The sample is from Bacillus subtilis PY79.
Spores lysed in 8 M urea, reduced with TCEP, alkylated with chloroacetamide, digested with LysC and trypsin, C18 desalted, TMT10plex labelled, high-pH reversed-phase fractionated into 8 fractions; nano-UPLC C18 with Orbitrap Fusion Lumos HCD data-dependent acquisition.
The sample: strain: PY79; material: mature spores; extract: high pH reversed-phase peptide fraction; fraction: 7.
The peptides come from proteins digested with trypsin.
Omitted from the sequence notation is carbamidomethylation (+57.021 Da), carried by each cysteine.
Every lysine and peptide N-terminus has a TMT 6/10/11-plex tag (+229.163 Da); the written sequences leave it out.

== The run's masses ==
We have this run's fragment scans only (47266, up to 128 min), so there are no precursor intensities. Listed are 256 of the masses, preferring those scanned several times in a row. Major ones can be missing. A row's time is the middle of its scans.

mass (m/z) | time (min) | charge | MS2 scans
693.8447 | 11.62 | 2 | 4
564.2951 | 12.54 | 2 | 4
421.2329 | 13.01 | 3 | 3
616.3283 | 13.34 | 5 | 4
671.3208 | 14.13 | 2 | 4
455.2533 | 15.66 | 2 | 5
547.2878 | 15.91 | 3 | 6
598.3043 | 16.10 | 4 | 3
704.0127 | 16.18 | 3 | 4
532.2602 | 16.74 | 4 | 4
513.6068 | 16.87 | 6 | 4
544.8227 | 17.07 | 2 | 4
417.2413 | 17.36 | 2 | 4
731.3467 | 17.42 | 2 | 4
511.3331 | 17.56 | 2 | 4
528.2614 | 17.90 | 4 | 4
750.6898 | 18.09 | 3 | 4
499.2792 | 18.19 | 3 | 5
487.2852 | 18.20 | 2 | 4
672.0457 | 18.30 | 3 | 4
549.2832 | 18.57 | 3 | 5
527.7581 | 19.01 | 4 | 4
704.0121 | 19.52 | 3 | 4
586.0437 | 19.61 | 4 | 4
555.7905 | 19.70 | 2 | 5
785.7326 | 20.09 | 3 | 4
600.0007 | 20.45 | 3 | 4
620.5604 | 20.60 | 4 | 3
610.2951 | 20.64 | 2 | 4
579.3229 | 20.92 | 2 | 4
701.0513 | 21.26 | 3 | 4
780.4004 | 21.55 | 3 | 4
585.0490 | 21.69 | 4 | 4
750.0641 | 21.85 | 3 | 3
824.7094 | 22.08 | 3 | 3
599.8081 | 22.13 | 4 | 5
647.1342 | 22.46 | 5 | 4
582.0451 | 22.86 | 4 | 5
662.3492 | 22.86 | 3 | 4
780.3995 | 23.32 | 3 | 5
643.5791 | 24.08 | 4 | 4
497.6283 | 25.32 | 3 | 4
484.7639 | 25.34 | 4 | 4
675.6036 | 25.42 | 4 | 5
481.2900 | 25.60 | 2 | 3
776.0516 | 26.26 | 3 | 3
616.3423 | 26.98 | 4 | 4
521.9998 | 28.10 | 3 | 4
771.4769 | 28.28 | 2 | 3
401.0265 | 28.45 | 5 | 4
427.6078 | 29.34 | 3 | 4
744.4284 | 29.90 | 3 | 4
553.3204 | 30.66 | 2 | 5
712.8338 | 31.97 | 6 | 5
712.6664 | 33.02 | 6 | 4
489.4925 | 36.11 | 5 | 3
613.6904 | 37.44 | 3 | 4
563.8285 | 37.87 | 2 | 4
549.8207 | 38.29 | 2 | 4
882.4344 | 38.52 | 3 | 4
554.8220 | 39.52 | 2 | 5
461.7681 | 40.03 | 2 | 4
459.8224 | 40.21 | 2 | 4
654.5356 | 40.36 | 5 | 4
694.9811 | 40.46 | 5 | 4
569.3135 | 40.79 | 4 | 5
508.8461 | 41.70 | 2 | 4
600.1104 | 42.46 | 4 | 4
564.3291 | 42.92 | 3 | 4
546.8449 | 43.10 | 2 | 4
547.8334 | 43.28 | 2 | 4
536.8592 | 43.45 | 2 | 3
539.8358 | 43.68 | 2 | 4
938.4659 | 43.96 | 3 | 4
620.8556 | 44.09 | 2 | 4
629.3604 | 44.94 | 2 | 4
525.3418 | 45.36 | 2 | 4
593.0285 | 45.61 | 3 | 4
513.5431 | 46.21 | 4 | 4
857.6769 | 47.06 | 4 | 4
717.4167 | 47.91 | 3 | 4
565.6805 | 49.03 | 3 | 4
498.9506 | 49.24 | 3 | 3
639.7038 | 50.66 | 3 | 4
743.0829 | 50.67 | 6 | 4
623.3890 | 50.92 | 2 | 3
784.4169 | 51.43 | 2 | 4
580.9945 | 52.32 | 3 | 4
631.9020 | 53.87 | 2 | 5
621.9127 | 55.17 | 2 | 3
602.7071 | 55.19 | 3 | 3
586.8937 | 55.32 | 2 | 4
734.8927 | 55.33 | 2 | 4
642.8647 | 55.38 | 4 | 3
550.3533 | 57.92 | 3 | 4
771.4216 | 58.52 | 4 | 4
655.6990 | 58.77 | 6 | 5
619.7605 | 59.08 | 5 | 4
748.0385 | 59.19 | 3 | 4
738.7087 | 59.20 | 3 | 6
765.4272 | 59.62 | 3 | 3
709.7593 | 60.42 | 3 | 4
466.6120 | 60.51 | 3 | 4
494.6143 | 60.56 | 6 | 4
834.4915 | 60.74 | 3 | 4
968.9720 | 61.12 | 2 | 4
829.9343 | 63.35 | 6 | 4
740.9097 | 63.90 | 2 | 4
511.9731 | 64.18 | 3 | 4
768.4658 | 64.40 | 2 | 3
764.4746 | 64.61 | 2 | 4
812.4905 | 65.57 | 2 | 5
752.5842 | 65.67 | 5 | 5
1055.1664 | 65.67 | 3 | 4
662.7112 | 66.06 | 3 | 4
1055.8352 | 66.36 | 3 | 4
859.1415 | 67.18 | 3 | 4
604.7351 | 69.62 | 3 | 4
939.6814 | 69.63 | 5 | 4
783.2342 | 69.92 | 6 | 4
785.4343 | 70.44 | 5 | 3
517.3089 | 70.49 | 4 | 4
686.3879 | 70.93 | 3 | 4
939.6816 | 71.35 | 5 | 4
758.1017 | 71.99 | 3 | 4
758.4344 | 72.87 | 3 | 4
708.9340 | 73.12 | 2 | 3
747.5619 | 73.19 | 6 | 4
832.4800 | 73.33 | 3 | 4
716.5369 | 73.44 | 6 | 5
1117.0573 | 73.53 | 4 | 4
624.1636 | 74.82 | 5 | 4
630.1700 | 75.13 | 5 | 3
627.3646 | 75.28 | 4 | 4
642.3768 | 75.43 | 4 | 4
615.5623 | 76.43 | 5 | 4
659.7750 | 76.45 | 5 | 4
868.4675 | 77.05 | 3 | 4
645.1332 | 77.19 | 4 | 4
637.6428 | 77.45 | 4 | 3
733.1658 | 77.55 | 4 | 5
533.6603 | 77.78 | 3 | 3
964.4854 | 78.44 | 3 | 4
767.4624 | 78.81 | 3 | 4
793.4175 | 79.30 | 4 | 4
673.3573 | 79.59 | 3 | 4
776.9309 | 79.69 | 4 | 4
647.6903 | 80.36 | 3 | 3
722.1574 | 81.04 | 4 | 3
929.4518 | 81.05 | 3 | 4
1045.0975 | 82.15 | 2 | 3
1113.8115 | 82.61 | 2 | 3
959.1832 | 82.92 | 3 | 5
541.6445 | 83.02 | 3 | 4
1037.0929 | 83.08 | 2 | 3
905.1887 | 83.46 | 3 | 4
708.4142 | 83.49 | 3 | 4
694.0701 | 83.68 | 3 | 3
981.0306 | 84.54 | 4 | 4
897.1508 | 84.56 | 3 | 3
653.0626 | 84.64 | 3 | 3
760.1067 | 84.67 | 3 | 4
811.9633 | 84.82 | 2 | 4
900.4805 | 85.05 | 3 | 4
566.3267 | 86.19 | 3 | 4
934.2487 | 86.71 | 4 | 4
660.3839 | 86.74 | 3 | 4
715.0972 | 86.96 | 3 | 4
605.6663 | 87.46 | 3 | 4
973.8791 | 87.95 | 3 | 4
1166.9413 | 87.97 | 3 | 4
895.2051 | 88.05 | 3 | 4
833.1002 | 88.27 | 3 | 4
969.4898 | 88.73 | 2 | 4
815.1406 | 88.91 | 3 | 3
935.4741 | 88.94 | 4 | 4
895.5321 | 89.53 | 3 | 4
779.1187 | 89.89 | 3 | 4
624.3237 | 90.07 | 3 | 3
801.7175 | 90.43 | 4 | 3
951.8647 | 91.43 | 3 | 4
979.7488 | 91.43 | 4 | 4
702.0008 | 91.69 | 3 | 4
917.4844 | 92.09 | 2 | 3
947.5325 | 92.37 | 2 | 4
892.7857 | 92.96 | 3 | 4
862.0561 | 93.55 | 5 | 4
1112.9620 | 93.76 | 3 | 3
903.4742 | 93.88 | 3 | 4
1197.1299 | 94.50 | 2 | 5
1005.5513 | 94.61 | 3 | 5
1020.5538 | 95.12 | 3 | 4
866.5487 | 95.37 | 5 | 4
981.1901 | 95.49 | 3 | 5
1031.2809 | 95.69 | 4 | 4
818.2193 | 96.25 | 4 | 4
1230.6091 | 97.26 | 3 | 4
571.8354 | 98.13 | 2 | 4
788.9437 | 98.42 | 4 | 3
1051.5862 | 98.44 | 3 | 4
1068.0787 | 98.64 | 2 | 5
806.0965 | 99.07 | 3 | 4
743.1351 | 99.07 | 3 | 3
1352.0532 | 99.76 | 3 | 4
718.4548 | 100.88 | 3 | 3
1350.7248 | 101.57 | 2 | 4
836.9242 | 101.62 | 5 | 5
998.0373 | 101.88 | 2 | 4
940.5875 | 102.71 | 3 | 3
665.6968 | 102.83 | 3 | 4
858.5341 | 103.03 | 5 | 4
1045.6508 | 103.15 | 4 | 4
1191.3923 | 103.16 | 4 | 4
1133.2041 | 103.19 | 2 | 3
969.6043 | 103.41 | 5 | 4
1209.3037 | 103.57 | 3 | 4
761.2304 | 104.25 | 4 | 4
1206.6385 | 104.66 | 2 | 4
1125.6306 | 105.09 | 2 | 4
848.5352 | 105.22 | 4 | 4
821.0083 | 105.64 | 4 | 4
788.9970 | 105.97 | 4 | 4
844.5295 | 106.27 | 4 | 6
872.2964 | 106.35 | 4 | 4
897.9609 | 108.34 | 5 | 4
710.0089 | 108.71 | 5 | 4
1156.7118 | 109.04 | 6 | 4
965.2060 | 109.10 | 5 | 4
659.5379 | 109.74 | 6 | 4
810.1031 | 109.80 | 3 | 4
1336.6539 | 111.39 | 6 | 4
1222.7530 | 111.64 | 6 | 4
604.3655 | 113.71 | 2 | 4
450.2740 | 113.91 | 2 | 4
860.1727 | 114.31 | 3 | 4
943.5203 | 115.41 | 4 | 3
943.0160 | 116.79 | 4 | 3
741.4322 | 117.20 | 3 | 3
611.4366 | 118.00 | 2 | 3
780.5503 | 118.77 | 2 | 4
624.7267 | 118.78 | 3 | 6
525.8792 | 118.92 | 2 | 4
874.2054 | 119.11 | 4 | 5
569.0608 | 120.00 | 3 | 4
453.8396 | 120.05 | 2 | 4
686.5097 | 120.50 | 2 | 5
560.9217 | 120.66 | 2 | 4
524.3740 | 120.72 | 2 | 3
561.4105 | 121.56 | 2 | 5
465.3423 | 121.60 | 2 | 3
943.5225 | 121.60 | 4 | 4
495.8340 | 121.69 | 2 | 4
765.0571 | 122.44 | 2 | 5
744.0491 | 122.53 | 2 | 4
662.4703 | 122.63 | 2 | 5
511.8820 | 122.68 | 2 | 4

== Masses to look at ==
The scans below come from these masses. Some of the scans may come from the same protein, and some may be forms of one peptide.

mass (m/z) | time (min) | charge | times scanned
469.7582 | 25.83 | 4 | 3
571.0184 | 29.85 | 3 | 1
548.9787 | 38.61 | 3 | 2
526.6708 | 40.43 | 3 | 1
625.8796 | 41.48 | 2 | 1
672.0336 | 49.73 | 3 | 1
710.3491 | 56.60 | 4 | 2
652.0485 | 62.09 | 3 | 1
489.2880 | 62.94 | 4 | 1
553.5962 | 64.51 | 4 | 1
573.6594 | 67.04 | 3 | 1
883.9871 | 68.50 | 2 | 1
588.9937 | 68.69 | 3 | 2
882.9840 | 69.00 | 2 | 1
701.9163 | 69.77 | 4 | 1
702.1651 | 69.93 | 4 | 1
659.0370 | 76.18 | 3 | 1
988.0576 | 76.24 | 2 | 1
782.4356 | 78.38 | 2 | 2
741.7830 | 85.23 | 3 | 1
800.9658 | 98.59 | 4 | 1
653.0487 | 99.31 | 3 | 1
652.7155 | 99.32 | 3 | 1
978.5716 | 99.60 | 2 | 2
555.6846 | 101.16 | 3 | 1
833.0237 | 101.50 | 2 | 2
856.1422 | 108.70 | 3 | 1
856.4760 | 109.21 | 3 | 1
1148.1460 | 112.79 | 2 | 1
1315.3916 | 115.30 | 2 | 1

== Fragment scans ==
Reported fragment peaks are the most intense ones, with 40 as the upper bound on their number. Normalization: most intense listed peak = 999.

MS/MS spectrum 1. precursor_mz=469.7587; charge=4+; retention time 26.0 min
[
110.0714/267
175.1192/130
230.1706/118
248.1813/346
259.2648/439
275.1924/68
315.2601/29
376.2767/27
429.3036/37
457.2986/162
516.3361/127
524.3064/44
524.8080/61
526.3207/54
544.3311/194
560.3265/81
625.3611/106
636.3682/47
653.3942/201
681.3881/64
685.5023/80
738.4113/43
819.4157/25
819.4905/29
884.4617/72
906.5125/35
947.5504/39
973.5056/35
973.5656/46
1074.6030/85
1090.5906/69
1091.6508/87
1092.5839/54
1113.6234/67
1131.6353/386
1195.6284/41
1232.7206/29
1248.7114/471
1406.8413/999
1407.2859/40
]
Assigned peaks: -
Leading candidate: no confident match

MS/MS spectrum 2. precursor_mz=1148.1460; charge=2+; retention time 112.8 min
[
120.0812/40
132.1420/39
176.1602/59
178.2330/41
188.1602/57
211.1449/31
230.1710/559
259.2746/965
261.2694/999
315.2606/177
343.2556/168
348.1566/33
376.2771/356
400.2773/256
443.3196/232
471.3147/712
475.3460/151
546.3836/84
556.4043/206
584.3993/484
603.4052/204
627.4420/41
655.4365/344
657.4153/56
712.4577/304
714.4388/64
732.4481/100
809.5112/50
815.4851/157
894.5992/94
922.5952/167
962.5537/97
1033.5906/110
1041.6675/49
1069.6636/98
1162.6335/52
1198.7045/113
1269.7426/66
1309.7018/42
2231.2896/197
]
Assigned peaks: 376.2771 = y1, 475.3460 = y2, 546.3836 = y3, 603.4052 = y4, 732.4481 = y5, 343.2556 = b1, 400.2773 = b2, 471.3147 = b3, 584.3993 = b4, 655.4365 = b5, 712.4577 = b6, 809.5112 = b7, 922.5952 = b8, 1069.6636 = b9, 1198.7045 = b10, 1269.7426 = b11, 714.4388 = y5-H2O, 815.4851 = y6-CH4SO, 962.5537 = y7-CH4SO, 1033.5906 = y8-CH4SO, 1162.6335 = y9-CH4SO, 1309.7018 = y10-CH4SO, 315.2606 = a1, 443.3196 = a3, 556.4043 = a4, 627.4420 = a5, 894.5992 = a8, 1041.6675 = a9, 211.1449 = int. PL, 348.1566 = int. FEA, 120.0812 = immonium F, 230.1710 = whole tag
Leading candidate: IGAIAGPLFEAFM(+15.99)EGAVK - 99%

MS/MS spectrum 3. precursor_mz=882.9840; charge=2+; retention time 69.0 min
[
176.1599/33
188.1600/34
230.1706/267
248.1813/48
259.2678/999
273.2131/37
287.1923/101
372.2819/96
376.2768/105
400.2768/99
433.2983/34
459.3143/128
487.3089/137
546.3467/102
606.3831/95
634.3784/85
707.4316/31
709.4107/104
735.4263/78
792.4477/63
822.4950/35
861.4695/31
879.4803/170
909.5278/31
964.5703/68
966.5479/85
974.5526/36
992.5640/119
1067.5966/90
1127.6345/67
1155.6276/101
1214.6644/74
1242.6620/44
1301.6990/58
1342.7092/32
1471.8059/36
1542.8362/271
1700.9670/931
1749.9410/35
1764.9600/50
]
Assigned peaks: 376.2768 = y1, 287.1923 = b1, 400.2768 = b2, 487.3089 = b3, 634.3784 = b4, 735.4263 = b5, 792.4477 = b6, 879.4803 = b7, 992.5640 = b8, 1155.6276 = b9, 1242.6620 = b10, 546.3467 = y3-CH4SO, 709.4107 = y4-CH4SO, 822.4950 = y5-CH4SO, 909.5278 = y6-CH4SO, 966.5479 = y7-CH4SO, 1067.5966 = y8-CH4SO, 1301.6990 = y10-CH4SO, 861.4695 = b7-H2O, 974.5526 = b8-H2O, 372.2819 = a2, 459.3143 = a3, 606.3831 = a4, 707.4316 = a5, 964.5703 = a8, 1127.6345 = a9, 1214.6644 = a10, 1764.9600 = prec, 230.1706 = whole tag
Leading candidate: GLSFTGSLYSM(+15.99)K - 99%

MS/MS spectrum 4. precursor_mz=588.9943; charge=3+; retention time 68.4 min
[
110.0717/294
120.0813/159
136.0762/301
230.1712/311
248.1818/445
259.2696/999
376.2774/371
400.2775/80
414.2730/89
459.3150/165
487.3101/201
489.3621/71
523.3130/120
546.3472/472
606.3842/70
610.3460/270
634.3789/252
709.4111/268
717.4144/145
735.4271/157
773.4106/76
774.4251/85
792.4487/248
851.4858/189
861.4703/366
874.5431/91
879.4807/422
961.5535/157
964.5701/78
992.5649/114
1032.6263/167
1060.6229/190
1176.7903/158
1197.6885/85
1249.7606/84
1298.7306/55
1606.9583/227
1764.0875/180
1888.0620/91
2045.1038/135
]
Same neutral mass as scan 3, at another charge. Recurring here: scan 3's b2, b3, b4, b5, b6, b7, b8 and y1.
Assigned peaks: 376.2774 = y1, 523.3130 = y2, 610.3460 = y3, 773.4106 = y4, 400.2775 = b2, 487.3101 = b3, 634.3789 = b4, 735.4271 = b5, 792.4487 = b6, 879.4807 = b7, 992.5649 = b8, 546.3472 = y3-CH4SO, 709.4111 = y4-CH4SO, 717.4144 = b5-H2O, 861.4703 = b7-H2O, 459.3150 = a3, 606.3842 = a4, 851.4858 = a7, 964.5701 = a8, 120.0813 = immonium F, 136.0762 = immonium Y, 230.1712 = whole tag
Leading candidate: GLSFTGSLYSM(+15.99)K - 99%

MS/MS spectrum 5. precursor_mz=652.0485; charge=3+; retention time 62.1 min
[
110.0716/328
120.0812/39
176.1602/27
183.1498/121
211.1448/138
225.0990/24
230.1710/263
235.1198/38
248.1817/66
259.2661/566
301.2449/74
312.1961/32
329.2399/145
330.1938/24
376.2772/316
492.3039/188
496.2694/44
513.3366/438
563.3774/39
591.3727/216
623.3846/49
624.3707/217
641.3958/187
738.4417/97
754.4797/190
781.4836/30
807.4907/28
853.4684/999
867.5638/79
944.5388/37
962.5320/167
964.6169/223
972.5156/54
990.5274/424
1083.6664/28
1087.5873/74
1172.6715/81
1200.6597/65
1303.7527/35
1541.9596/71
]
Assigned peaks: 376.2772 = y1, 513.3366 = y2, 641.3958 = y3, 754.4797 = y4, 867.5638 = y5, 964.6169 = y6, 329.2399 = b1, 492.3039 = b2, 591.3727 = b3, 738.4417 = b4, 853.4684 = b5, 990.5274 = b6, 1087.5873 = b7, 1200.6597 = b8, 623.3846 = y3-H2O, 624.3707 = y3-NH3, 972.5156 = b6-H2O, 301.2449 = a1, 563.3774 = a3, 962.5320 = a6, 1172.6715 = a8, 183.1498 = int. PL-CO, 211.1448 = int. PL, 235.1198 = int. HP, 110.0716 = immonium H, 120.0812 = immonium F, 230.1710 = whole tag
Leading candidate: VYVFDHPLIQHK - 99%

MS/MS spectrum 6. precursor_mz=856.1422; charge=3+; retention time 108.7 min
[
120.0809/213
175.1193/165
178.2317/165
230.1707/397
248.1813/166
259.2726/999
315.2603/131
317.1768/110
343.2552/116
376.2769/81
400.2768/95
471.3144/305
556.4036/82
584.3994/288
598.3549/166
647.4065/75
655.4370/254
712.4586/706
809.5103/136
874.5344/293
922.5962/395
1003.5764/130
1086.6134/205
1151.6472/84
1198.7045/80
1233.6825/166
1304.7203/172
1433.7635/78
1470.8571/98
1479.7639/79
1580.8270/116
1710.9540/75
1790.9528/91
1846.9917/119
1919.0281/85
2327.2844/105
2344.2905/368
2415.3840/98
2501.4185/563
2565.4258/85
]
Compared with scan 2, the neutral mass is about 271.13 Da heavier. The peaks in common include scan 2's b2, b3, b4, b5, b6, b7, b8 and b10. Moved by the same mass: that scan's y1 to 647.4065 (y3 here), y4 to 874.5344 (y6 here), y5 to 1003.5764 (y7 here).
Assigned peaks: 175.1193 = y1, 647.4065 = y3, 874.5344 = y6, 1003.5764 = y7, 343.2552 = b1, 400.2768 = b2, 471.3144 = b3, 584.3994 = b4, 655.4370 = b5, 712.4586 = b6, 809.5103 = b7, 922.5962 = b8, 1198.7045 = b10, 1086.6134 = y8-CH4SO, 1233.6825 = y9-CH4SO, 1304.7203 = y10-CH4SO, 1433.7635 = y11-CH4SO, 1479.7639 = y11-H2O, 1580.8270 = y12-CH4SO, 1919.0281 = y16-CH4SO, 315.2603 = a1, 556.4036 = a4, 120.0809 = immonium F, 230.1707 = whole tag
Leading candidate: IGAIAGPLFEAFM(+15.99)EGAVKDR - 99%

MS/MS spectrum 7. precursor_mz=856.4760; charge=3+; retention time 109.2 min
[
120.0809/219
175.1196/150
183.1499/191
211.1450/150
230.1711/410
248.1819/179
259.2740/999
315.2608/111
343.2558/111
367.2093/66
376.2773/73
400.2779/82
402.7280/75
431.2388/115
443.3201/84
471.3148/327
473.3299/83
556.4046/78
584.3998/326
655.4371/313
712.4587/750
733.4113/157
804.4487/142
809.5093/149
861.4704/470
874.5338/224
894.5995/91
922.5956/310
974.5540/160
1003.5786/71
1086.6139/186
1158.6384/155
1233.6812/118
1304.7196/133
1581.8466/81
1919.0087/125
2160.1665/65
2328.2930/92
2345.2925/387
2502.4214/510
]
Assigned peaks: 175.1196 = y1, 874.5338 = y6, 1003.5786 = y7, 343.2558 = b1, 400.2779 = b2, 471.3148 = b3, 584.3998 = b4, 655.4371 = b5, 712.4587 = b6, 809.5093 = b7, 922.5956 = b8, 1086.6139 = y8-CH4SO, 1233.6812 = y9-CH4SO, 1304.7196 = y10-CH4SO, 2160.1665 = y19-CH4SO, 315.2608 = a1, 443.3201 = a3, 556.4046 = a4, 894.5995 = a8, 120.0809 = immonium F, 230.1711 = whole tag
Leading candidate: IGAIAGPLFEAFM(+15.99)EGAVKDR at M+1 - 99%

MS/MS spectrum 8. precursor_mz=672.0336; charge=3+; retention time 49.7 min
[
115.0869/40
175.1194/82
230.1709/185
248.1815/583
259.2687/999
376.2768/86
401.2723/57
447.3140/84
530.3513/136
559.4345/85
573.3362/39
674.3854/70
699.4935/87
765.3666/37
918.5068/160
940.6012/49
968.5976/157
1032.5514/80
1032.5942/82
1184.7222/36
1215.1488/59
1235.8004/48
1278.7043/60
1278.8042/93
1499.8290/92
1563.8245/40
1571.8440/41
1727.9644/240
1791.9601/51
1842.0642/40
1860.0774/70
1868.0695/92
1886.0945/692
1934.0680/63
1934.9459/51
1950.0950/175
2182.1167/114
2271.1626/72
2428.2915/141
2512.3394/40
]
Assigned peaks: 175.1194 = y1, 573.3362 = y5, 674.3854 = y6, 918.5068 = y8, 1032.5514 = y9, 1032.5942 = b5-CH4SO, 1563.8245 = b10-CH4SO, 559.4345 = a1, 230.1709 = whole tag
Leading candidate: KM(+15.99)M(+15.99)TNPFTGEVIR - 90%

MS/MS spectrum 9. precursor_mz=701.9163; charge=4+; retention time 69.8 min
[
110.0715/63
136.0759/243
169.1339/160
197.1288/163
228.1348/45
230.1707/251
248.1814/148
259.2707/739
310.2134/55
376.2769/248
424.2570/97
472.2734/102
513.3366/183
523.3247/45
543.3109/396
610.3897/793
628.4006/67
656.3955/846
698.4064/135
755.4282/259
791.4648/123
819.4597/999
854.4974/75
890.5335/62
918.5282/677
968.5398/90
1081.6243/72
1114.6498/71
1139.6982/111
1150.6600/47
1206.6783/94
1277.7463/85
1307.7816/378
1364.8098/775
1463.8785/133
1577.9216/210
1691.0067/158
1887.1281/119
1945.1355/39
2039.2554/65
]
Assigned peaks: 376.2769 = y1, 513.3366 = y2, 610.3897 = y3, 1139.6982 = y6, 1307.7816 = y8, 1364.8098 = y9, 1463.8785 = y10, 1577.9216 = y11, 1691.0067 = y12, 1887.1281 = y14, 472.2734 = b2, 543.3109 = b3, 656.3955 = b4, 819.4597 = b5, 918.5282 = b6, 1114.6498 = b8, 1206.6783 = b19-NH3^2+, 628.4006 = a4, 791.4648 = a5, 890.5335 = a6, 169.1339 = int. VP-CO, 197.1288 = int. VP, 228.1348 = int. LN, 310.2134 = int. PVL, 424.2570 = int. PVLN, 523.3247 = int. PVLNV, 698.4064 = int. PAGKD, 110.0715 = immonium H, 136.0759 = immonium Y, 230.1707 = whole tag
Leading candidate: NQALYVPVLNVGPAGKDPHK - 99%

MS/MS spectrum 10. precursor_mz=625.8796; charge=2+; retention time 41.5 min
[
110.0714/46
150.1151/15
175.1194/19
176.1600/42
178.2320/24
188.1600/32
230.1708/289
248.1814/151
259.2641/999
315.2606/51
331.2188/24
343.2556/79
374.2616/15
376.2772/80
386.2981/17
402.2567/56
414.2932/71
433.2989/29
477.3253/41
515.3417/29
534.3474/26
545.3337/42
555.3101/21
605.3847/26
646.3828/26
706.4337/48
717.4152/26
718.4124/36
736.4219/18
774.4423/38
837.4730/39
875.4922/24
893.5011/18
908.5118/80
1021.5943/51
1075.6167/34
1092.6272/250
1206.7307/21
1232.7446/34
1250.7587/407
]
Assigned peaks: 376.2772 = y1, 477.3253 = y2, 605.3847 = y3, 706.4337 = y4, 837.4730 = y5, 908.5118 = y6, 343.2556 = b1, 414.2932 = b2, 545.3337 = b3, 646.3828 = b4, 774.4423 = b5, 875.4922 = b6, 315.2606 = a1, 386.2981 = a2, 1250.7587 = prec, 230.1708 = whole tag
Leading candidate: LAMTQTK - 99%

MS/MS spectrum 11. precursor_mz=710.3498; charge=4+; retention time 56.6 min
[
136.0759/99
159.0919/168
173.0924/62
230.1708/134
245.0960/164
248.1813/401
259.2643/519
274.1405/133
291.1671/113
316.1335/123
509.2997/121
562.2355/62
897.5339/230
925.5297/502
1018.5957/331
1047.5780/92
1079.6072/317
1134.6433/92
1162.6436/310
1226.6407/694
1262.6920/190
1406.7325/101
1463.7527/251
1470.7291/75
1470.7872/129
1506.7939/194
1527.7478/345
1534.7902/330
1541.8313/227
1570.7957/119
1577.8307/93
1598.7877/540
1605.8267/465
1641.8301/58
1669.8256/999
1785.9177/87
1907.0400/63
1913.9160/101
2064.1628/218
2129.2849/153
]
Assigned peaks: -
Leading candidate: unknown

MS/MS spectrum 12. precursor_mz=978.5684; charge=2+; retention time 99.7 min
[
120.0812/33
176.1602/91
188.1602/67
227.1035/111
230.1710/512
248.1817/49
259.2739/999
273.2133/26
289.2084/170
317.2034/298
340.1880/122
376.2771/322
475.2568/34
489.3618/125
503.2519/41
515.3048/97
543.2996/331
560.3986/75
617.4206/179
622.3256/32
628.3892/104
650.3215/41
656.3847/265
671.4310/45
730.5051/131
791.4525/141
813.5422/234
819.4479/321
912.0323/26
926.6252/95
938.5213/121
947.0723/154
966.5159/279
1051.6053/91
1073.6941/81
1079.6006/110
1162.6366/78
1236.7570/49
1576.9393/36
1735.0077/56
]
Assigned peaks: 376.2771 = y1, 489.3618 = y2, 560.3986 = y3, 617.4206 = y4, 730.5051 = y5, 317.2034 = b1, 543.2996 = b3, 656.3847 = b4, 819.4479 = b5, 966.5159 = b6, 1079.6006 = b7, 813.5422 = y6-CH4SO, 926.6252 = y7-CH4SO, 1073.6941 = y8-CH4SO, 1236.7570 = y9-CH4SO, 1162.6366 = b8-CH4SO, 289.2084 = a1, 515.3048 = a3, 628.3892 = a4, 791.4525 = a5, 938.5213 = a6, 1051.6053 = a7, 227.1035 = int. PE, 340.1880 = int. PEL, 503.2519 = int. PELY, 650.3215 = int. PELYF, 120.0812 = immonium F, 230.1710 = whole tag
Leading candidate: SPELYFIM(+15.99)LGAIK - 99%

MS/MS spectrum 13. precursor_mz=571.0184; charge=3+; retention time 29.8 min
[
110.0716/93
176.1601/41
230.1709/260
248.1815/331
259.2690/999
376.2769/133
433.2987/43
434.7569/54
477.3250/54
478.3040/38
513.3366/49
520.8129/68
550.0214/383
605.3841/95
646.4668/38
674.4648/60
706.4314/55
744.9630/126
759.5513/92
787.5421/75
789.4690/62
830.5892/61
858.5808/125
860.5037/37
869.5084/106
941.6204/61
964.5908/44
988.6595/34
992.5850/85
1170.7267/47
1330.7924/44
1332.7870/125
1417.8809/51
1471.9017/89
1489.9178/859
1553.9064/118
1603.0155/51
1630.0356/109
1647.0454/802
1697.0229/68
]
Compared with scan 10, this peptide measures about 460.29 Da heavier. Recurring here: scan 10's y1, y2, y3 and y4.
Assigned peaks: 376.2769 = y1, 477.3250 = y2, 605.3841 = y3, 706.4314 = y4, 674.4648 = b2, 787.5421 = b3, 858.5808 = b4, 789.4690 = y5-CH4SO, 860.5037 = y6-CH4SO, 941.6204 = b5-CH4SO, 1170.7267 = b7-CH4SO, 646.4668 = a2, 759.5513 = a3, 830.5892 = a4, 230.1709 = whole tag
Leading candidate: SKLAM(+15.99)TQTK - 90%

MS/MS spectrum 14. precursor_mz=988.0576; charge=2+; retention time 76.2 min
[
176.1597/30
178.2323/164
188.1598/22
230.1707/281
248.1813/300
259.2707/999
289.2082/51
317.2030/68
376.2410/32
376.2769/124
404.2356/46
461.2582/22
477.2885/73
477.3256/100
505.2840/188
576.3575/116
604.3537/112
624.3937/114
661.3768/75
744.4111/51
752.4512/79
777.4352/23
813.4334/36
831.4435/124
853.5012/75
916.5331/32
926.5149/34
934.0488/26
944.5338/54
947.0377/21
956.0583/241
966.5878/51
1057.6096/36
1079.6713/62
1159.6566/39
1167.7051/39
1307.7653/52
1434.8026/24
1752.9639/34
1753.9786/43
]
Assigned peaks: 376.2769 = y1, 477.3256 = y2, 624.3937 = y3, 752.4512 = y4, 853.5012 = y5, 966.5878 = y6, 1079.6713 = y7, 317.2030 = b1, 404.2356 = b2, 505.2840 = b3, 604.3537 = b4, 661.3768 = b5, 777.4352 = y12-NH3^2+, 744.4111 = b6-CH4SO, 831.4435 = b7-CH4SO, 944.5338 = b8-CH4SO, 1057.6096 = b9-CH4SO, 289.2082 = a1, 376.2410 = a2, 477.2885 = a3, 576.3575 = a4, 230.1707 = whole tag
Leading candidate: SSTVGM(+15.99)SILTQFTK at M+1 - 99%

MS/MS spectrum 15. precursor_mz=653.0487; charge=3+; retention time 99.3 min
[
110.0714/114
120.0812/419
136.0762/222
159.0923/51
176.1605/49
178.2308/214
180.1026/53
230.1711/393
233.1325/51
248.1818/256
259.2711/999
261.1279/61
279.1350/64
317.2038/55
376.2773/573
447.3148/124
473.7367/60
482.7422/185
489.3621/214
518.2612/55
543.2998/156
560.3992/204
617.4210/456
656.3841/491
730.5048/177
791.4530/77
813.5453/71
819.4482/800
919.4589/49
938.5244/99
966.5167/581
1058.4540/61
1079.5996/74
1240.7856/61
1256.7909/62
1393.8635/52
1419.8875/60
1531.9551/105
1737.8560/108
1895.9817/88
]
Assigned peaks: 376.2773 = y1, 489.3621 = y2, 560.3992 = y3, 617.4210 = y4, 730.5048 = y5, 317.2038 = b1, 543.2998 = b3, 656.3841 = b4, 819.4482 = b5, 966.5167 = b6, 1079.5996 = b7, 813.5453 = y6-CH4SO, 791.4530 = a5, 938.5244 = a6, 233.1325 = int. IM(+15.99)-CO, 261.1279 = int. IM(+15.99), 120.0812 = immonium F, 136.0762 = immonium Y, 230.1711 = whole tag
Leading candidate: SPELYFIM(+15.99)LGAIK at M+1 - 99%

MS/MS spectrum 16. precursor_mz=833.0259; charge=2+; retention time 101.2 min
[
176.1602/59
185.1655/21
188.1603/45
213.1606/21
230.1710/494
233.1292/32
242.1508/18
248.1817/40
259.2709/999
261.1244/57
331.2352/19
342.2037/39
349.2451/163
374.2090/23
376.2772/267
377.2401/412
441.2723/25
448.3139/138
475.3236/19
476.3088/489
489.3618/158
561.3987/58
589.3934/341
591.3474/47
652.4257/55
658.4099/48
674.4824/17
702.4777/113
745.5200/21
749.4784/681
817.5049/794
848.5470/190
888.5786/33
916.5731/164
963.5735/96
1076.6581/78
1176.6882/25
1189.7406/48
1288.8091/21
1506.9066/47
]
Assigned peaks: 376.2772 = y1, 489.3618 = y2, 652.4257 = y3, 749.4784 = y4, 848.5470 = y5, 963.5735 = y6, 1076.6581 = y7, 1189.7406 = y8, 1288.8091 = y9, 377.2401 = b1, 476.3088 = b2, 589.3934 = b3, 702.4777 = b4, 817.5049 = b5, 916.5731 = b6, 1176.6882 = b8, 349.2451 = a1, 448.3139 = a2, 561.3987 = a3, 674.4824 = a4, 888.5786 = a6, 185.1655 = int. VI-CO, 213.1606 = int. VI, 233.1292 = int. PY-CO, 261.1244 = int. PY, 342.2037 = int. IID, 374.2090 = int. PYI, 441.2723 = int. VIID, 230.1710 = whole tag
Leading candidate: FVIIDVPYIK - 99%

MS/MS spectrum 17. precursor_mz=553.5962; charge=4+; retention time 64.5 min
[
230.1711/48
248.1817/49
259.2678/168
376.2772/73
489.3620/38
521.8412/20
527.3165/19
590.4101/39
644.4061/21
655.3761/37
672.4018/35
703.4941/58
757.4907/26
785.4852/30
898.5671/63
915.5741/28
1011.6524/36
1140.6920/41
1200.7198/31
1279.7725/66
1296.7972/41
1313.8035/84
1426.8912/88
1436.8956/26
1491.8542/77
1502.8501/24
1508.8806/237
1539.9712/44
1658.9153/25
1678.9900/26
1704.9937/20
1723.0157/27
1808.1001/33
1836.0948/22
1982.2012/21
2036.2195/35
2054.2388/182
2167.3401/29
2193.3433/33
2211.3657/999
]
Assigned peaks: 376.2772 = y1, 489.3620 = y2, 590.4101 = y3, 703.4941 = y4, 915.5741 = y6, 1200.7198 = y8, 1313.8035 = y9, 1426.8912 = y10, 1539.9712 = y11, 672.4018 = b4, 785.4852 = b5, 898.5671 = b6, 1011.6524 = b7, 1140.6920 = b8, 1296.7972 = b9, 1508.8806 = b11, 1723.0157 = b13, 1836.0948 = b14, 1808.1001 = y14-H2O, 527.3165 = b3-NH3, 655.3761 = b4-NH3, 1279.7725 = b9-NH3, 1491.8542 = b11-NH3, 1704.9937 = b13-H2O, 644.4061 = a4, 757.4907 = a5, 2211.3657 = prec, 230.1711 = whole tag
Leading candidate: RSAQLLIERPDLTIK - 99%

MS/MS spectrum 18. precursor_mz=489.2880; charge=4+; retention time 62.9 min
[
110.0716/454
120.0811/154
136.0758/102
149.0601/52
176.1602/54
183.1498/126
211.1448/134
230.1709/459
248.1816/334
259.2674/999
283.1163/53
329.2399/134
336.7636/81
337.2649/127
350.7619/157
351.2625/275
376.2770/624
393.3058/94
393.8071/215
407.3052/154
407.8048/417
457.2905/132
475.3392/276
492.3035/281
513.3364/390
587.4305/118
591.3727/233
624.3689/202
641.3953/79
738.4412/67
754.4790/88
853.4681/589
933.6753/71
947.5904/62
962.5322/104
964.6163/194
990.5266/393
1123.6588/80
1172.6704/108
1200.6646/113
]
Same neutral mass as scan 5, at another charge. Shared peaks include that scan's b5, b6, b8, y1, y2, y3, y4 and y6.
Assigned peaks: 376.2770 = y1, 513.3364 = y2, 641.3953 = y3, 754.4790 = y4, 964.6163 = y6, 329.2399 = b1, 492.3035 = b2, 591.3727 = b3, 738.4412 = b4, 853.4681 = b5, 990.5266 = b6, 1200.6646 = b8, 624.3689 = y3-NH3, 947.5904 = y6-NH3, 962.5322 = a6, 1172.6704 = a8, 183.1498 = int. PL-CO, 211.1448 = int. PL, 110.0716 = immonium H, 120.0811 = immonium F, 136.0758 = immonium Y, 230.1709 = whole tag
Leading candidate: VYVFDHPLIQHK - 99%

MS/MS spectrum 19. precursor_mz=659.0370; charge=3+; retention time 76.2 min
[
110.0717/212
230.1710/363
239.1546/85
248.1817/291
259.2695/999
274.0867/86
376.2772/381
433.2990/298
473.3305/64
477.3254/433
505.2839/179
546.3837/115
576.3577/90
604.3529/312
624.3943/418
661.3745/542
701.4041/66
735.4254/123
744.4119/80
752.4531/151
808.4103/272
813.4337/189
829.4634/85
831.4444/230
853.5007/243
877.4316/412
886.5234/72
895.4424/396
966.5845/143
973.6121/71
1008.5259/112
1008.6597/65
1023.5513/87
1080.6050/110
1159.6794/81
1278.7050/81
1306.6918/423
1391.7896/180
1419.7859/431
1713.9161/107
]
Assigned peaks: 376.2772 = y1, 477.3254 = y2, 624.3943 = y3, 752.4531 = y4, 853.5007 = y5, 966.5845 = y6, 735.4254 = y11^2+, 829.4634 = y13^2+, 505.2839 = b3, 604.3529 = b4, 661.3745 = b5, 808.4103 = b6, 895.4424 = b7, 1008.5259 = b8, 744.4119 = b6-CH4SO, 831.4444 = b7-CH4SO, 877.4316 = b7-H2O, 576.3577 = a4, 230.1710 = whole tag
Leading candidate: SSTVGM(+15.99)SILTQFTK at M+1 - 99%

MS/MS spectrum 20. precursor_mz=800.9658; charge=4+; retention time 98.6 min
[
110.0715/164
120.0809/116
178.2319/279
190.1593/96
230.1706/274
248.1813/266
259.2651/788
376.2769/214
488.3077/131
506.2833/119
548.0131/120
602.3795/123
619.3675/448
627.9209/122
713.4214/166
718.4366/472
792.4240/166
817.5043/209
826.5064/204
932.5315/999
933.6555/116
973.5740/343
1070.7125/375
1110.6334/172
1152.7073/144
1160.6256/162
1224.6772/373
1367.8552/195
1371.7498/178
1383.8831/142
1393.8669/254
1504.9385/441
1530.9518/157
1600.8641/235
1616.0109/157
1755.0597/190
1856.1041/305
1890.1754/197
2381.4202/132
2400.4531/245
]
Assigned peaks: 376.2769 = y1, 933.6555 = y4, 1070.7125 = y5, 627.9209 = y7^2+, 1383.8831 = y8, 1755.0597 = y13, 1856.1041 = y14, 506.2833 = b2, 619.3675 = b3, 718.4366 = b4, 817.5043 = b5, 932.5315 = b6, 1160.6256 = b8, 110.0715 = immonium H, 120.0809 = immonium F, 230.1706 = whole tag
Leading candidate: EFIVVDPMLATGGSAVEAIHSLKK at M+1 - 99%

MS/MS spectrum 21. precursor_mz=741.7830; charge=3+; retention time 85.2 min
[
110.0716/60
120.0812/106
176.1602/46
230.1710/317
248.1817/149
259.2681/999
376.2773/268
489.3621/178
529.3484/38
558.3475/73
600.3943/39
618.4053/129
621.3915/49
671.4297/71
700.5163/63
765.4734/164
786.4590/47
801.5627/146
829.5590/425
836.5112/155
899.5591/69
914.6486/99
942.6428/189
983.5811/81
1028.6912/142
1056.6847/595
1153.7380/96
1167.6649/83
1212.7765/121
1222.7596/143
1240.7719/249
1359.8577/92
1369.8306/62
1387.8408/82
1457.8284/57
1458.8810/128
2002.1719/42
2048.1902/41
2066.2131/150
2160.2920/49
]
Assigned peaks: 376.2773 = y1, 489.3621 = y2, 618.4053 = y3, 765.4734 = y4, 836.5112 = y5, 983.5811 = y6, 1167.6649 = y8, 700.5163 = b2, 829.5590 = b3, 942.6428 = b4, 1056.6847 = b5, 1153.7380 = b6, 1240.7719 = b7, 1387.8408 = b8, 1458.8810 = b9, 600.3943 = y3-H2O, 1222.7596 = b7-H2O, 1369.8306 = b8-H2O, 801.5627 = a3, 914.6486 = a4, 1028.6912 = a5, 1212.7765 = a7, 120.0812 = immonium F, 230.1710 = whole tag
Leading candidate: LKEINPSFAFEIK - 99%

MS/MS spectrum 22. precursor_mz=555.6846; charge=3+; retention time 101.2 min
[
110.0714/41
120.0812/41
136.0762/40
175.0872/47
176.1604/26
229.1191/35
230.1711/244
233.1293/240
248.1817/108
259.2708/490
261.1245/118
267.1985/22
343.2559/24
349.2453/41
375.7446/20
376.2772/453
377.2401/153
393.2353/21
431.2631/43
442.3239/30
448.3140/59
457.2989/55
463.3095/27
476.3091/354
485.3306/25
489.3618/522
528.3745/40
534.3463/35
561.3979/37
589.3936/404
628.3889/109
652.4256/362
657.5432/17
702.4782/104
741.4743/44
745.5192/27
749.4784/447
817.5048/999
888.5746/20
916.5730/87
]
The same neutral mass as scan 16, in a different charge state and at about the same time. The peaks in common include that scan's b3, b4, b5, b6, y1, y2, y3 and y4.
Assigned peaks: 376.2772 = y1, 489.3618 = y2, 652.4256 = y3, 749.4784 = y4, 377.2401 = b1, 476.3091 = b2, 589.3936 = b3, 702.4782 = b4, 817.5048 = b5, 916.5730 = b6, 349.2453 = a1, 448.3140 = a2, 561.3979 = a3, 888.5746 = a6, 229.1191 = int. ID, 233.1293 = int. PY-CO, 261.1245 = int. PY, 120.0812 = immonium F, 136.0762 = immonium Y, 230.1711 = whole tag
Leading candidate: FVIIDVPYIK - 99%

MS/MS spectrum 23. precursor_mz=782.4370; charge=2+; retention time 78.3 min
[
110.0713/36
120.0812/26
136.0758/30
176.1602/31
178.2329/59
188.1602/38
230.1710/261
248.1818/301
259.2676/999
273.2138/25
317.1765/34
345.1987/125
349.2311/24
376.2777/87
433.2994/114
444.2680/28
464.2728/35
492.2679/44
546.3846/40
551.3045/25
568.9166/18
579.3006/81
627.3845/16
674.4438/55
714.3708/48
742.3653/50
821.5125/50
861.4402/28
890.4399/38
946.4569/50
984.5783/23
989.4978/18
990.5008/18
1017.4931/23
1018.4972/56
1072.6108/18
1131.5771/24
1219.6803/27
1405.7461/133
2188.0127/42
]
Assigned peaks: 376.2777 = y1, 433.2994 = y2, 546.3846 = y3, 674.4438 = y5, 821.5125 = y6, 984.5783 = y7, 345.1987 = b1, 492.2679 = b2, 579.3006 = b3, 742.3653 = b4, 946.4569 = b6, 1017.4931 = b7, 464.2728 = a2, 551.3045 = a3, 714.3708 = a4, 989.4978 = a7, 120.0812 = immonium F, 136.0758 = immonium Y, 230.1710 = whole tag, 990.5008 = a7 13C, 1018.4972 = b7 13C
Leading candidate: DFSYFGALGK at M+1 - 99%

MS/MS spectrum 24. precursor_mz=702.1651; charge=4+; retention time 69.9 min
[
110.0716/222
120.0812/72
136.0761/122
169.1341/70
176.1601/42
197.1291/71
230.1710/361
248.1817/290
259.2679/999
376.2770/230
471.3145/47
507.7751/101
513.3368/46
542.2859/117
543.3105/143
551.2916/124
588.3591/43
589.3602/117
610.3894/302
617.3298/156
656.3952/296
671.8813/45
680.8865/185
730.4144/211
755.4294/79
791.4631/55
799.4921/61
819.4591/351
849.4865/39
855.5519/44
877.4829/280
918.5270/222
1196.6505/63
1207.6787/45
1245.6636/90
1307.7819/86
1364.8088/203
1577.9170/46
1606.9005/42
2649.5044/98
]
Assigned peaks: 376.2770 = y1, 513.3368 = y2, 610.3894 = y3, 1307.7819 = y8, 1364.8088 = y9, 1577.9170 = y11, 543.3105 = b3, 656.3952 = b4, 819.4591 = b5, 918.5270 = b6, 791.4631 = a5, 110.0716 = immonium H, 136.0761 = immonium Y, 230.1710 = whole tag
Leading candidate: NQALYVPVLNVGPAGKDPHK at M+1 - 95%

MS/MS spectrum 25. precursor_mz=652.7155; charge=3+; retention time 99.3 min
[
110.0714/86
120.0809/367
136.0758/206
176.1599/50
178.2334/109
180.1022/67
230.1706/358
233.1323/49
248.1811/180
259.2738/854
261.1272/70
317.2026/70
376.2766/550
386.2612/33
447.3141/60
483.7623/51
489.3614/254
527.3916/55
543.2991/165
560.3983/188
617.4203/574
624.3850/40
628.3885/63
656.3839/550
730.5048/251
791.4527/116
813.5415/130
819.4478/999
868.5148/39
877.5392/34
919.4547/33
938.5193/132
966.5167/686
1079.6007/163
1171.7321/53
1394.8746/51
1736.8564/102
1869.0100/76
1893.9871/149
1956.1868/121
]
Same neutral mass as scan 12, at another charge and at about the same time. Recurring here: that scan's b5, b6, b7, y1, y2, y3, y4 and y5.
Assigned peaks: 376.2766 = y1, 489.3614 = y2, 560.3983 = y3, 617.4203 = y4, 730.5048 = y5, 877.5392 = y6, 317.2026 = b1, 543.2991 = b3, 656.3839 = b4, 819.4478 = b5, 966.5167 = b6, 1079.6007 = b7, 813.5415 = y6-CH4SO, 386.2612 = a2, 628.3885 = a4, 791.4527 = a5, 938.5193 = a6, 233.1323 = int. IM(+15.99)-CO, 261.1272 = int. IM(+15.99), 120.0809 = immonium F, 136.0758 = immonium Y, 230.1706 = whole tag
Leading candidate: SPELYFIM(+15.99)LGAIK - 99%

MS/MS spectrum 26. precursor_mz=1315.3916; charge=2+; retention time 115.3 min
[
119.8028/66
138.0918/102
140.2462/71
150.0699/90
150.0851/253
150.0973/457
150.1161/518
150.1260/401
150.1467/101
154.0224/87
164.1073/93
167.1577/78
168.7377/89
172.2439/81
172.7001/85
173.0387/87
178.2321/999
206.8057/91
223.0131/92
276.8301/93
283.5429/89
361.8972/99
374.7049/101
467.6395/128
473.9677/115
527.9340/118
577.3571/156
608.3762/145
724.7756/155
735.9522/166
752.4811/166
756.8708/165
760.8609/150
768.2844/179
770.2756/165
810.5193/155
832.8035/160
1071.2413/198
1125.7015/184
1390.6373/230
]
Assigned peaks: -
Leading candidate: unassigned

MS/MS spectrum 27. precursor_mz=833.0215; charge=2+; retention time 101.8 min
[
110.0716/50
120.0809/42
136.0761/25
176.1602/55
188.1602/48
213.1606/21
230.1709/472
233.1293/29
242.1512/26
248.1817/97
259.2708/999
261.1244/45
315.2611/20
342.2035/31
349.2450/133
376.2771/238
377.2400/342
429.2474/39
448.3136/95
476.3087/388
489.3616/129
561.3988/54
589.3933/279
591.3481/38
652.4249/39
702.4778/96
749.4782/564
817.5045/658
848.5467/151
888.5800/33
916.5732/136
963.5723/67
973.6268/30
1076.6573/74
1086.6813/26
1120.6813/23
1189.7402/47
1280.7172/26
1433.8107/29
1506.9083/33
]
The same neutral mass as scan 22, in a different charge state. Shared peaks include that scan's b3, b4, b5, b6, y1, y2, y3 and y4.
Assigned peaks: 376.2771 = y1, 489.3616 = y2, 652.4249 = y3, 749.4782 = y4, 848.5467 = y5, 963.5723 = y6, 1076.6573 = y7, 1189.7402 = y8, 377.2400 = b1, 476.3087 = b2, 589.3933 = b3, 702.4778 = b4, 817.5045 = b5, 916.5732 = b6, 349.2450 = a1, 448.3136 = a2, 561.3988 = a3, 888.5800 = a6, 213.1606 = int. VI, 233.1293 = int. PY-CO, 261.1244 = int. PY, 342.2035 = int. IID, 120.0809 = immonium F, 136.0761 = immonium Y, 230.1709 = whole tag
Leading candidate: FVIIDVPYIK - 99%

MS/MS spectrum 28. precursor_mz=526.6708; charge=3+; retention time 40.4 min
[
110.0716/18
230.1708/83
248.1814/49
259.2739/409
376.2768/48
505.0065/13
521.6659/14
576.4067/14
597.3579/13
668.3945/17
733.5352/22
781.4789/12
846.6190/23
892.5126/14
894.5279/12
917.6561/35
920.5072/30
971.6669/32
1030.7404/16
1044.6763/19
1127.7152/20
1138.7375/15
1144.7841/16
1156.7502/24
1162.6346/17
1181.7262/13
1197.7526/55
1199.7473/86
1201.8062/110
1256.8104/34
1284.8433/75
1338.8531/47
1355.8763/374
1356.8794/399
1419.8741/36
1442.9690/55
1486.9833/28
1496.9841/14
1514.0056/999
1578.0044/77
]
Assigned peaks: 376.2768 = y1, 733.5352 = y2, 846.6190 = y3, 917.6561 = y4, 1030.7404 = y5, 1144.7841 = y6, 1201.8062 = y7, 597.3579 = b4-CH4SO, 668.3945 = b5-CH4SO, 781.4789 = b6-CH4SO, 1138.7375 = b7-CH4SO, 1578.0044 = prec, 230.1708 = whole tag
Leading candidate: M(+15.99)GNLAIKK - 90%

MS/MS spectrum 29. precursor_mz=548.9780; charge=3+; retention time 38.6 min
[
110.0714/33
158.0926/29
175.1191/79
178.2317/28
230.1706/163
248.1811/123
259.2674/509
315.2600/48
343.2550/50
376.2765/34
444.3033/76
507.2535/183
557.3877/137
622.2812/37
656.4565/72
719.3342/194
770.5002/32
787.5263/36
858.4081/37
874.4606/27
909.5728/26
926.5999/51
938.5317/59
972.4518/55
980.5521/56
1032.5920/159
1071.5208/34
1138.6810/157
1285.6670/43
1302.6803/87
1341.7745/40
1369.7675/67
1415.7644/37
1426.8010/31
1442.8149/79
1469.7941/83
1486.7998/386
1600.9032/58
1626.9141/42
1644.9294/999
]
Assigned peaks: 175.1191 = y1, 507.2535 = y5, 622.2812 = y6, 719.3342 = y7, 1302.6803 = y12, 343.2550 = b1, 444.3033 = b2, 557.3877 = b3, 656.4565 = b4, 770.5002 = b5, 926.5999 = b6, 1138.6810 = b8, 1369.7675 = b11, 158.0926 = y1-NH3, 858.4081 = y8-NH3, 972.4518 = y9-NH3, 1071.5208 = y10-NH3, 909.5728 = b6-NH3, 315.2600 = a1, 1341.7745 = a11, 1644.9294 = prec, 230.1706 = whole tag
Leading candidate: ITLVNRPDSSGTR - 99%

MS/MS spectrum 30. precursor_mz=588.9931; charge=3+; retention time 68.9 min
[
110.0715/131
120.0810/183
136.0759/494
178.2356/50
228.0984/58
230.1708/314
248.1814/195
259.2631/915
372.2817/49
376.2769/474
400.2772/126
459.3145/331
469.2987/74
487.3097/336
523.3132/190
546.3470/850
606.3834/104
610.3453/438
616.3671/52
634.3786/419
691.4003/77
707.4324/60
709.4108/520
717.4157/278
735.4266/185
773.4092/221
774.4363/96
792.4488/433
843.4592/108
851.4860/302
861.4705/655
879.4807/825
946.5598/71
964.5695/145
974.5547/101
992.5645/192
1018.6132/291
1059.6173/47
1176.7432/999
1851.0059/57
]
Same precursor as scan 4. Shared peaks include scan 4's b5, b6, b7, b8, y1, y2, y3 and y4.
Assigned peaks: 376.2769 = y1, 523.3132 = y2, 610.3453 = y3, 773.4092 = y4, 400.2772 = b2, 487.3097 = b3, 634.3786 = b4, 735.4266 = b5, 792.4488 = b6, 879.4807 = b7, 992.5645 = b8, 546.3470 = y3-CH4SO, 709.4108 = y4-CH4SO, 469.2987 = b3-H2O, 616.3671 = b4-H2O, 717.4157 = b5-H2O, 774.4363 = b6-H2O, 861.4705 = b7-H2O, 974.5547 = b8-H2O, 372.2817 = a2, 459.3145 = a3, 606.3834 = a4, 707.4324 = a5, 851.4860 = a7, 964.5695 = a8, 120.0810 = immonium F, 136.0759 = immonium Y, 230.1708 = whole tag
Leading candidate: GLSFTGSLYSM(+15.99)K - 99%

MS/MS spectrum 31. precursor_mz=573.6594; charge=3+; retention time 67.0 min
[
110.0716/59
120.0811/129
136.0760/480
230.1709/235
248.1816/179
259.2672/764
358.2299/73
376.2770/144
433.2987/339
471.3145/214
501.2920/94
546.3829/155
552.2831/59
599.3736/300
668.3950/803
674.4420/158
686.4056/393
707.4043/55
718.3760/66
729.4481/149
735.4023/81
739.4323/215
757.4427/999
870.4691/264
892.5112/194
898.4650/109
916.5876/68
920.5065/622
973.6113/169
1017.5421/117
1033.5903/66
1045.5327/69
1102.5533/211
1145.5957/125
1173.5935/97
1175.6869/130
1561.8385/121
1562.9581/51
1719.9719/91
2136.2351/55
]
Assigned peaks: 376.2770 = y1, 433.2987 = y2, 546.3829 = y3, 674.4420 = y5, 735.4023 = b4, 898.4650 = b5, 1045.5327 = b6, 1102.5533 = b7, 1173.5935 = b8, 718.3760 = b4-NH3, 707.4043 = a4, 870.4691 = a5, 1017.5421 = a6, 1145.5957 = a8, 120.0811 = immonium F, 136.0760 = immonium Y, 230.1709 = whole tag
Leading candidate: RDFSYFGALGK - 99%

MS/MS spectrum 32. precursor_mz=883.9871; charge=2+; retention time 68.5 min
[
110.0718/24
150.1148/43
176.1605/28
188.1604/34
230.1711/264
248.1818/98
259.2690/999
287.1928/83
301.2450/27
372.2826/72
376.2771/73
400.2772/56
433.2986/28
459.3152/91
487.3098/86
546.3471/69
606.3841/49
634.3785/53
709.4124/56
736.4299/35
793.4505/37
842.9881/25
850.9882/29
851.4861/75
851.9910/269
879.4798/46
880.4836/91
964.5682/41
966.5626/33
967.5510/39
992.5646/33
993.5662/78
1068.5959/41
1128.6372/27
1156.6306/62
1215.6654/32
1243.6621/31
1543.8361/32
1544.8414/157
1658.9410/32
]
Assigned peaks: 376.2771 = y1, 287.1928 = b1, 400.2772 = b2, 487.3098 = b3, 634.3785 = b4, 879.4798 = b7, 992.5646 = b8, 546.3471 = y3-CH4SO, 709.4124 = y4-CH4SO, 372.2826 = a2, 459.3152 = a3, 606.3841 = a4, 851.4861 = a7, 964.5682 = a8, 850.9882 = prec-CH4SO^2+, 230.1711 = whole tag, 880.4836 = b7 13C, 993.5662 = b8 13C
Leading candidate: GLSFTGSLYSM(+15.99)K at M+2 - 99%

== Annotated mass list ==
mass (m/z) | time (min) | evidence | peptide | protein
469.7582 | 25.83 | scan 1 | unassigned | -
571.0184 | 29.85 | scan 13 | SKLAM(+15.99)TQTK | hemC
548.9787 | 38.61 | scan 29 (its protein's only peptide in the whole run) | ITLVNRPDSSGTR | pstS (rests on one peptide)
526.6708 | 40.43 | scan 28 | M(+15.99)GNLAIKK | acsA
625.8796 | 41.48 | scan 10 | LAMTQTK | hemC
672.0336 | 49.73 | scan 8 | KM(+15.99)M(+15.99)TNPFTGEVIR | yojN
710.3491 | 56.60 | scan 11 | unassigned | -
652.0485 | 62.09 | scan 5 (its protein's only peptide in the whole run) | VYVFDHPLIQHK | upp (rests on one peptide)
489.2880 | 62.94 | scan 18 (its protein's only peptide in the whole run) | VYVFDHPLIQHK | upp (rests on one peptide)
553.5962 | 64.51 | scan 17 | RSAQLLIERPDLTIK | hemC
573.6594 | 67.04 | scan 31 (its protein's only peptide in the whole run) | RDFSYFGALGK | rex (rests on one peptide)
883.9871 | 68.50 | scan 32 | GLSFTGSLYSM(+15.99)K at M+2 | pncB
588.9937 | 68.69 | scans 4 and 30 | GLSFTGSLYSM(+15.99)K | pncB
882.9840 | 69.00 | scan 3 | GLSFTGSLYSM(+15.99)K | pncB
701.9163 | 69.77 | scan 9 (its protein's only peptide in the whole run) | NQALYVPVLNVGPAGKDPHK | yqjN (rests on one peptide)
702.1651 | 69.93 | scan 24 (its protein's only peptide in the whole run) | NQALYVPVLNVGPAGKDPHK at M+1 | yqjN (rests on one peptide)
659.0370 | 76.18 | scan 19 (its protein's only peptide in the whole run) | SSTVGM(+15.99)SILTQFTK at M+1 | hisH (rests on one peptide)
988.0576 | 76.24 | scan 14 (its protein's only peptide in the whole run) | SSTVGM(+15.99)SILTQFTK at M+1 | hisH (rests on one peptide)
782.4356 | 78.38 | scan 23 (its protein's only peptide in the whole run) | DFSYFGALGK at M+1 | rex (rests on one peptide)
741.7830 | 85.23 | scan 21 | LKEINPSFAFEIK | hemC
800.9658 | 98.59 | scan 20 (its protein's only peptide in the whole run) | EFIVVDPMLATGGSAVEAIHSLKK at M+1 | upp (rests on one peptide)
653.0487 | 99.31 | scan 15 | SPELYFIM(+15.99)LGAIK at M+1 | acsA
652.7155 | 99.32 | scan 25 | SPELYFIM(+15.99)LGAIK | acsA
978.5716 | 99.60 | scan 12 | SPELYFIM(+15.99)LGAIK | acsA
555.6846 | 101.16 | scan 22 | FVIIDVPYIK | yojN
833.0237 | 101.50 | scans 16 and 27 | FVIIDVPYIK | yojN
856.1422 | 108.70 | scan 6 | IGAIAGPLFEAFM(+15.99)EGAVKDR | acsA
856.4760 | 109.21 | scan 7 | IGAIAGPLFEAFM(+15.99)EGAVKDR at M+1 | acsA
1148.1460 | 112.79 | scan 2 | IGAIAGPLFEAFM(+15.99)EGAVK | acsA
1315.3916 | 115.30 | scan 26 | unassigned | -

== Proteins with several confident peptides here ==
- Scans 2, 6, 7, 12, 15, 25 and 28: 4 peptides of Acetyl-coenzyme A synthetase (acsA, P39062). These scans cover residues 109-141 and 403-410 of its 572 residues.
- Scans 5, 18 and 20: 2 peptides of Uracil phosphoribosyltransferase (upp, P39149). These scans cover residues 4-15 and 126-149 of its 209 residues.
- Scans 8, 16, 22 and 27: 2 peptides of Uncharacterized protein YojN (yojN, O31850). These scans cover residues 163-175 and 204-213 of its 304 residues.
- Scans 10, 13, 17 and 21: 4 peptides of Porphobilinogen deaminase (hemC, P16616). These scans cover residues 12-20, 26-38 and 131-145 of its 314 residues.
- Scans 23 and 31: 2 peptides of Redox-sensing transcriptional repressor Rex (rex, O05521). These scans cover residues 52-62 of its 215 residues.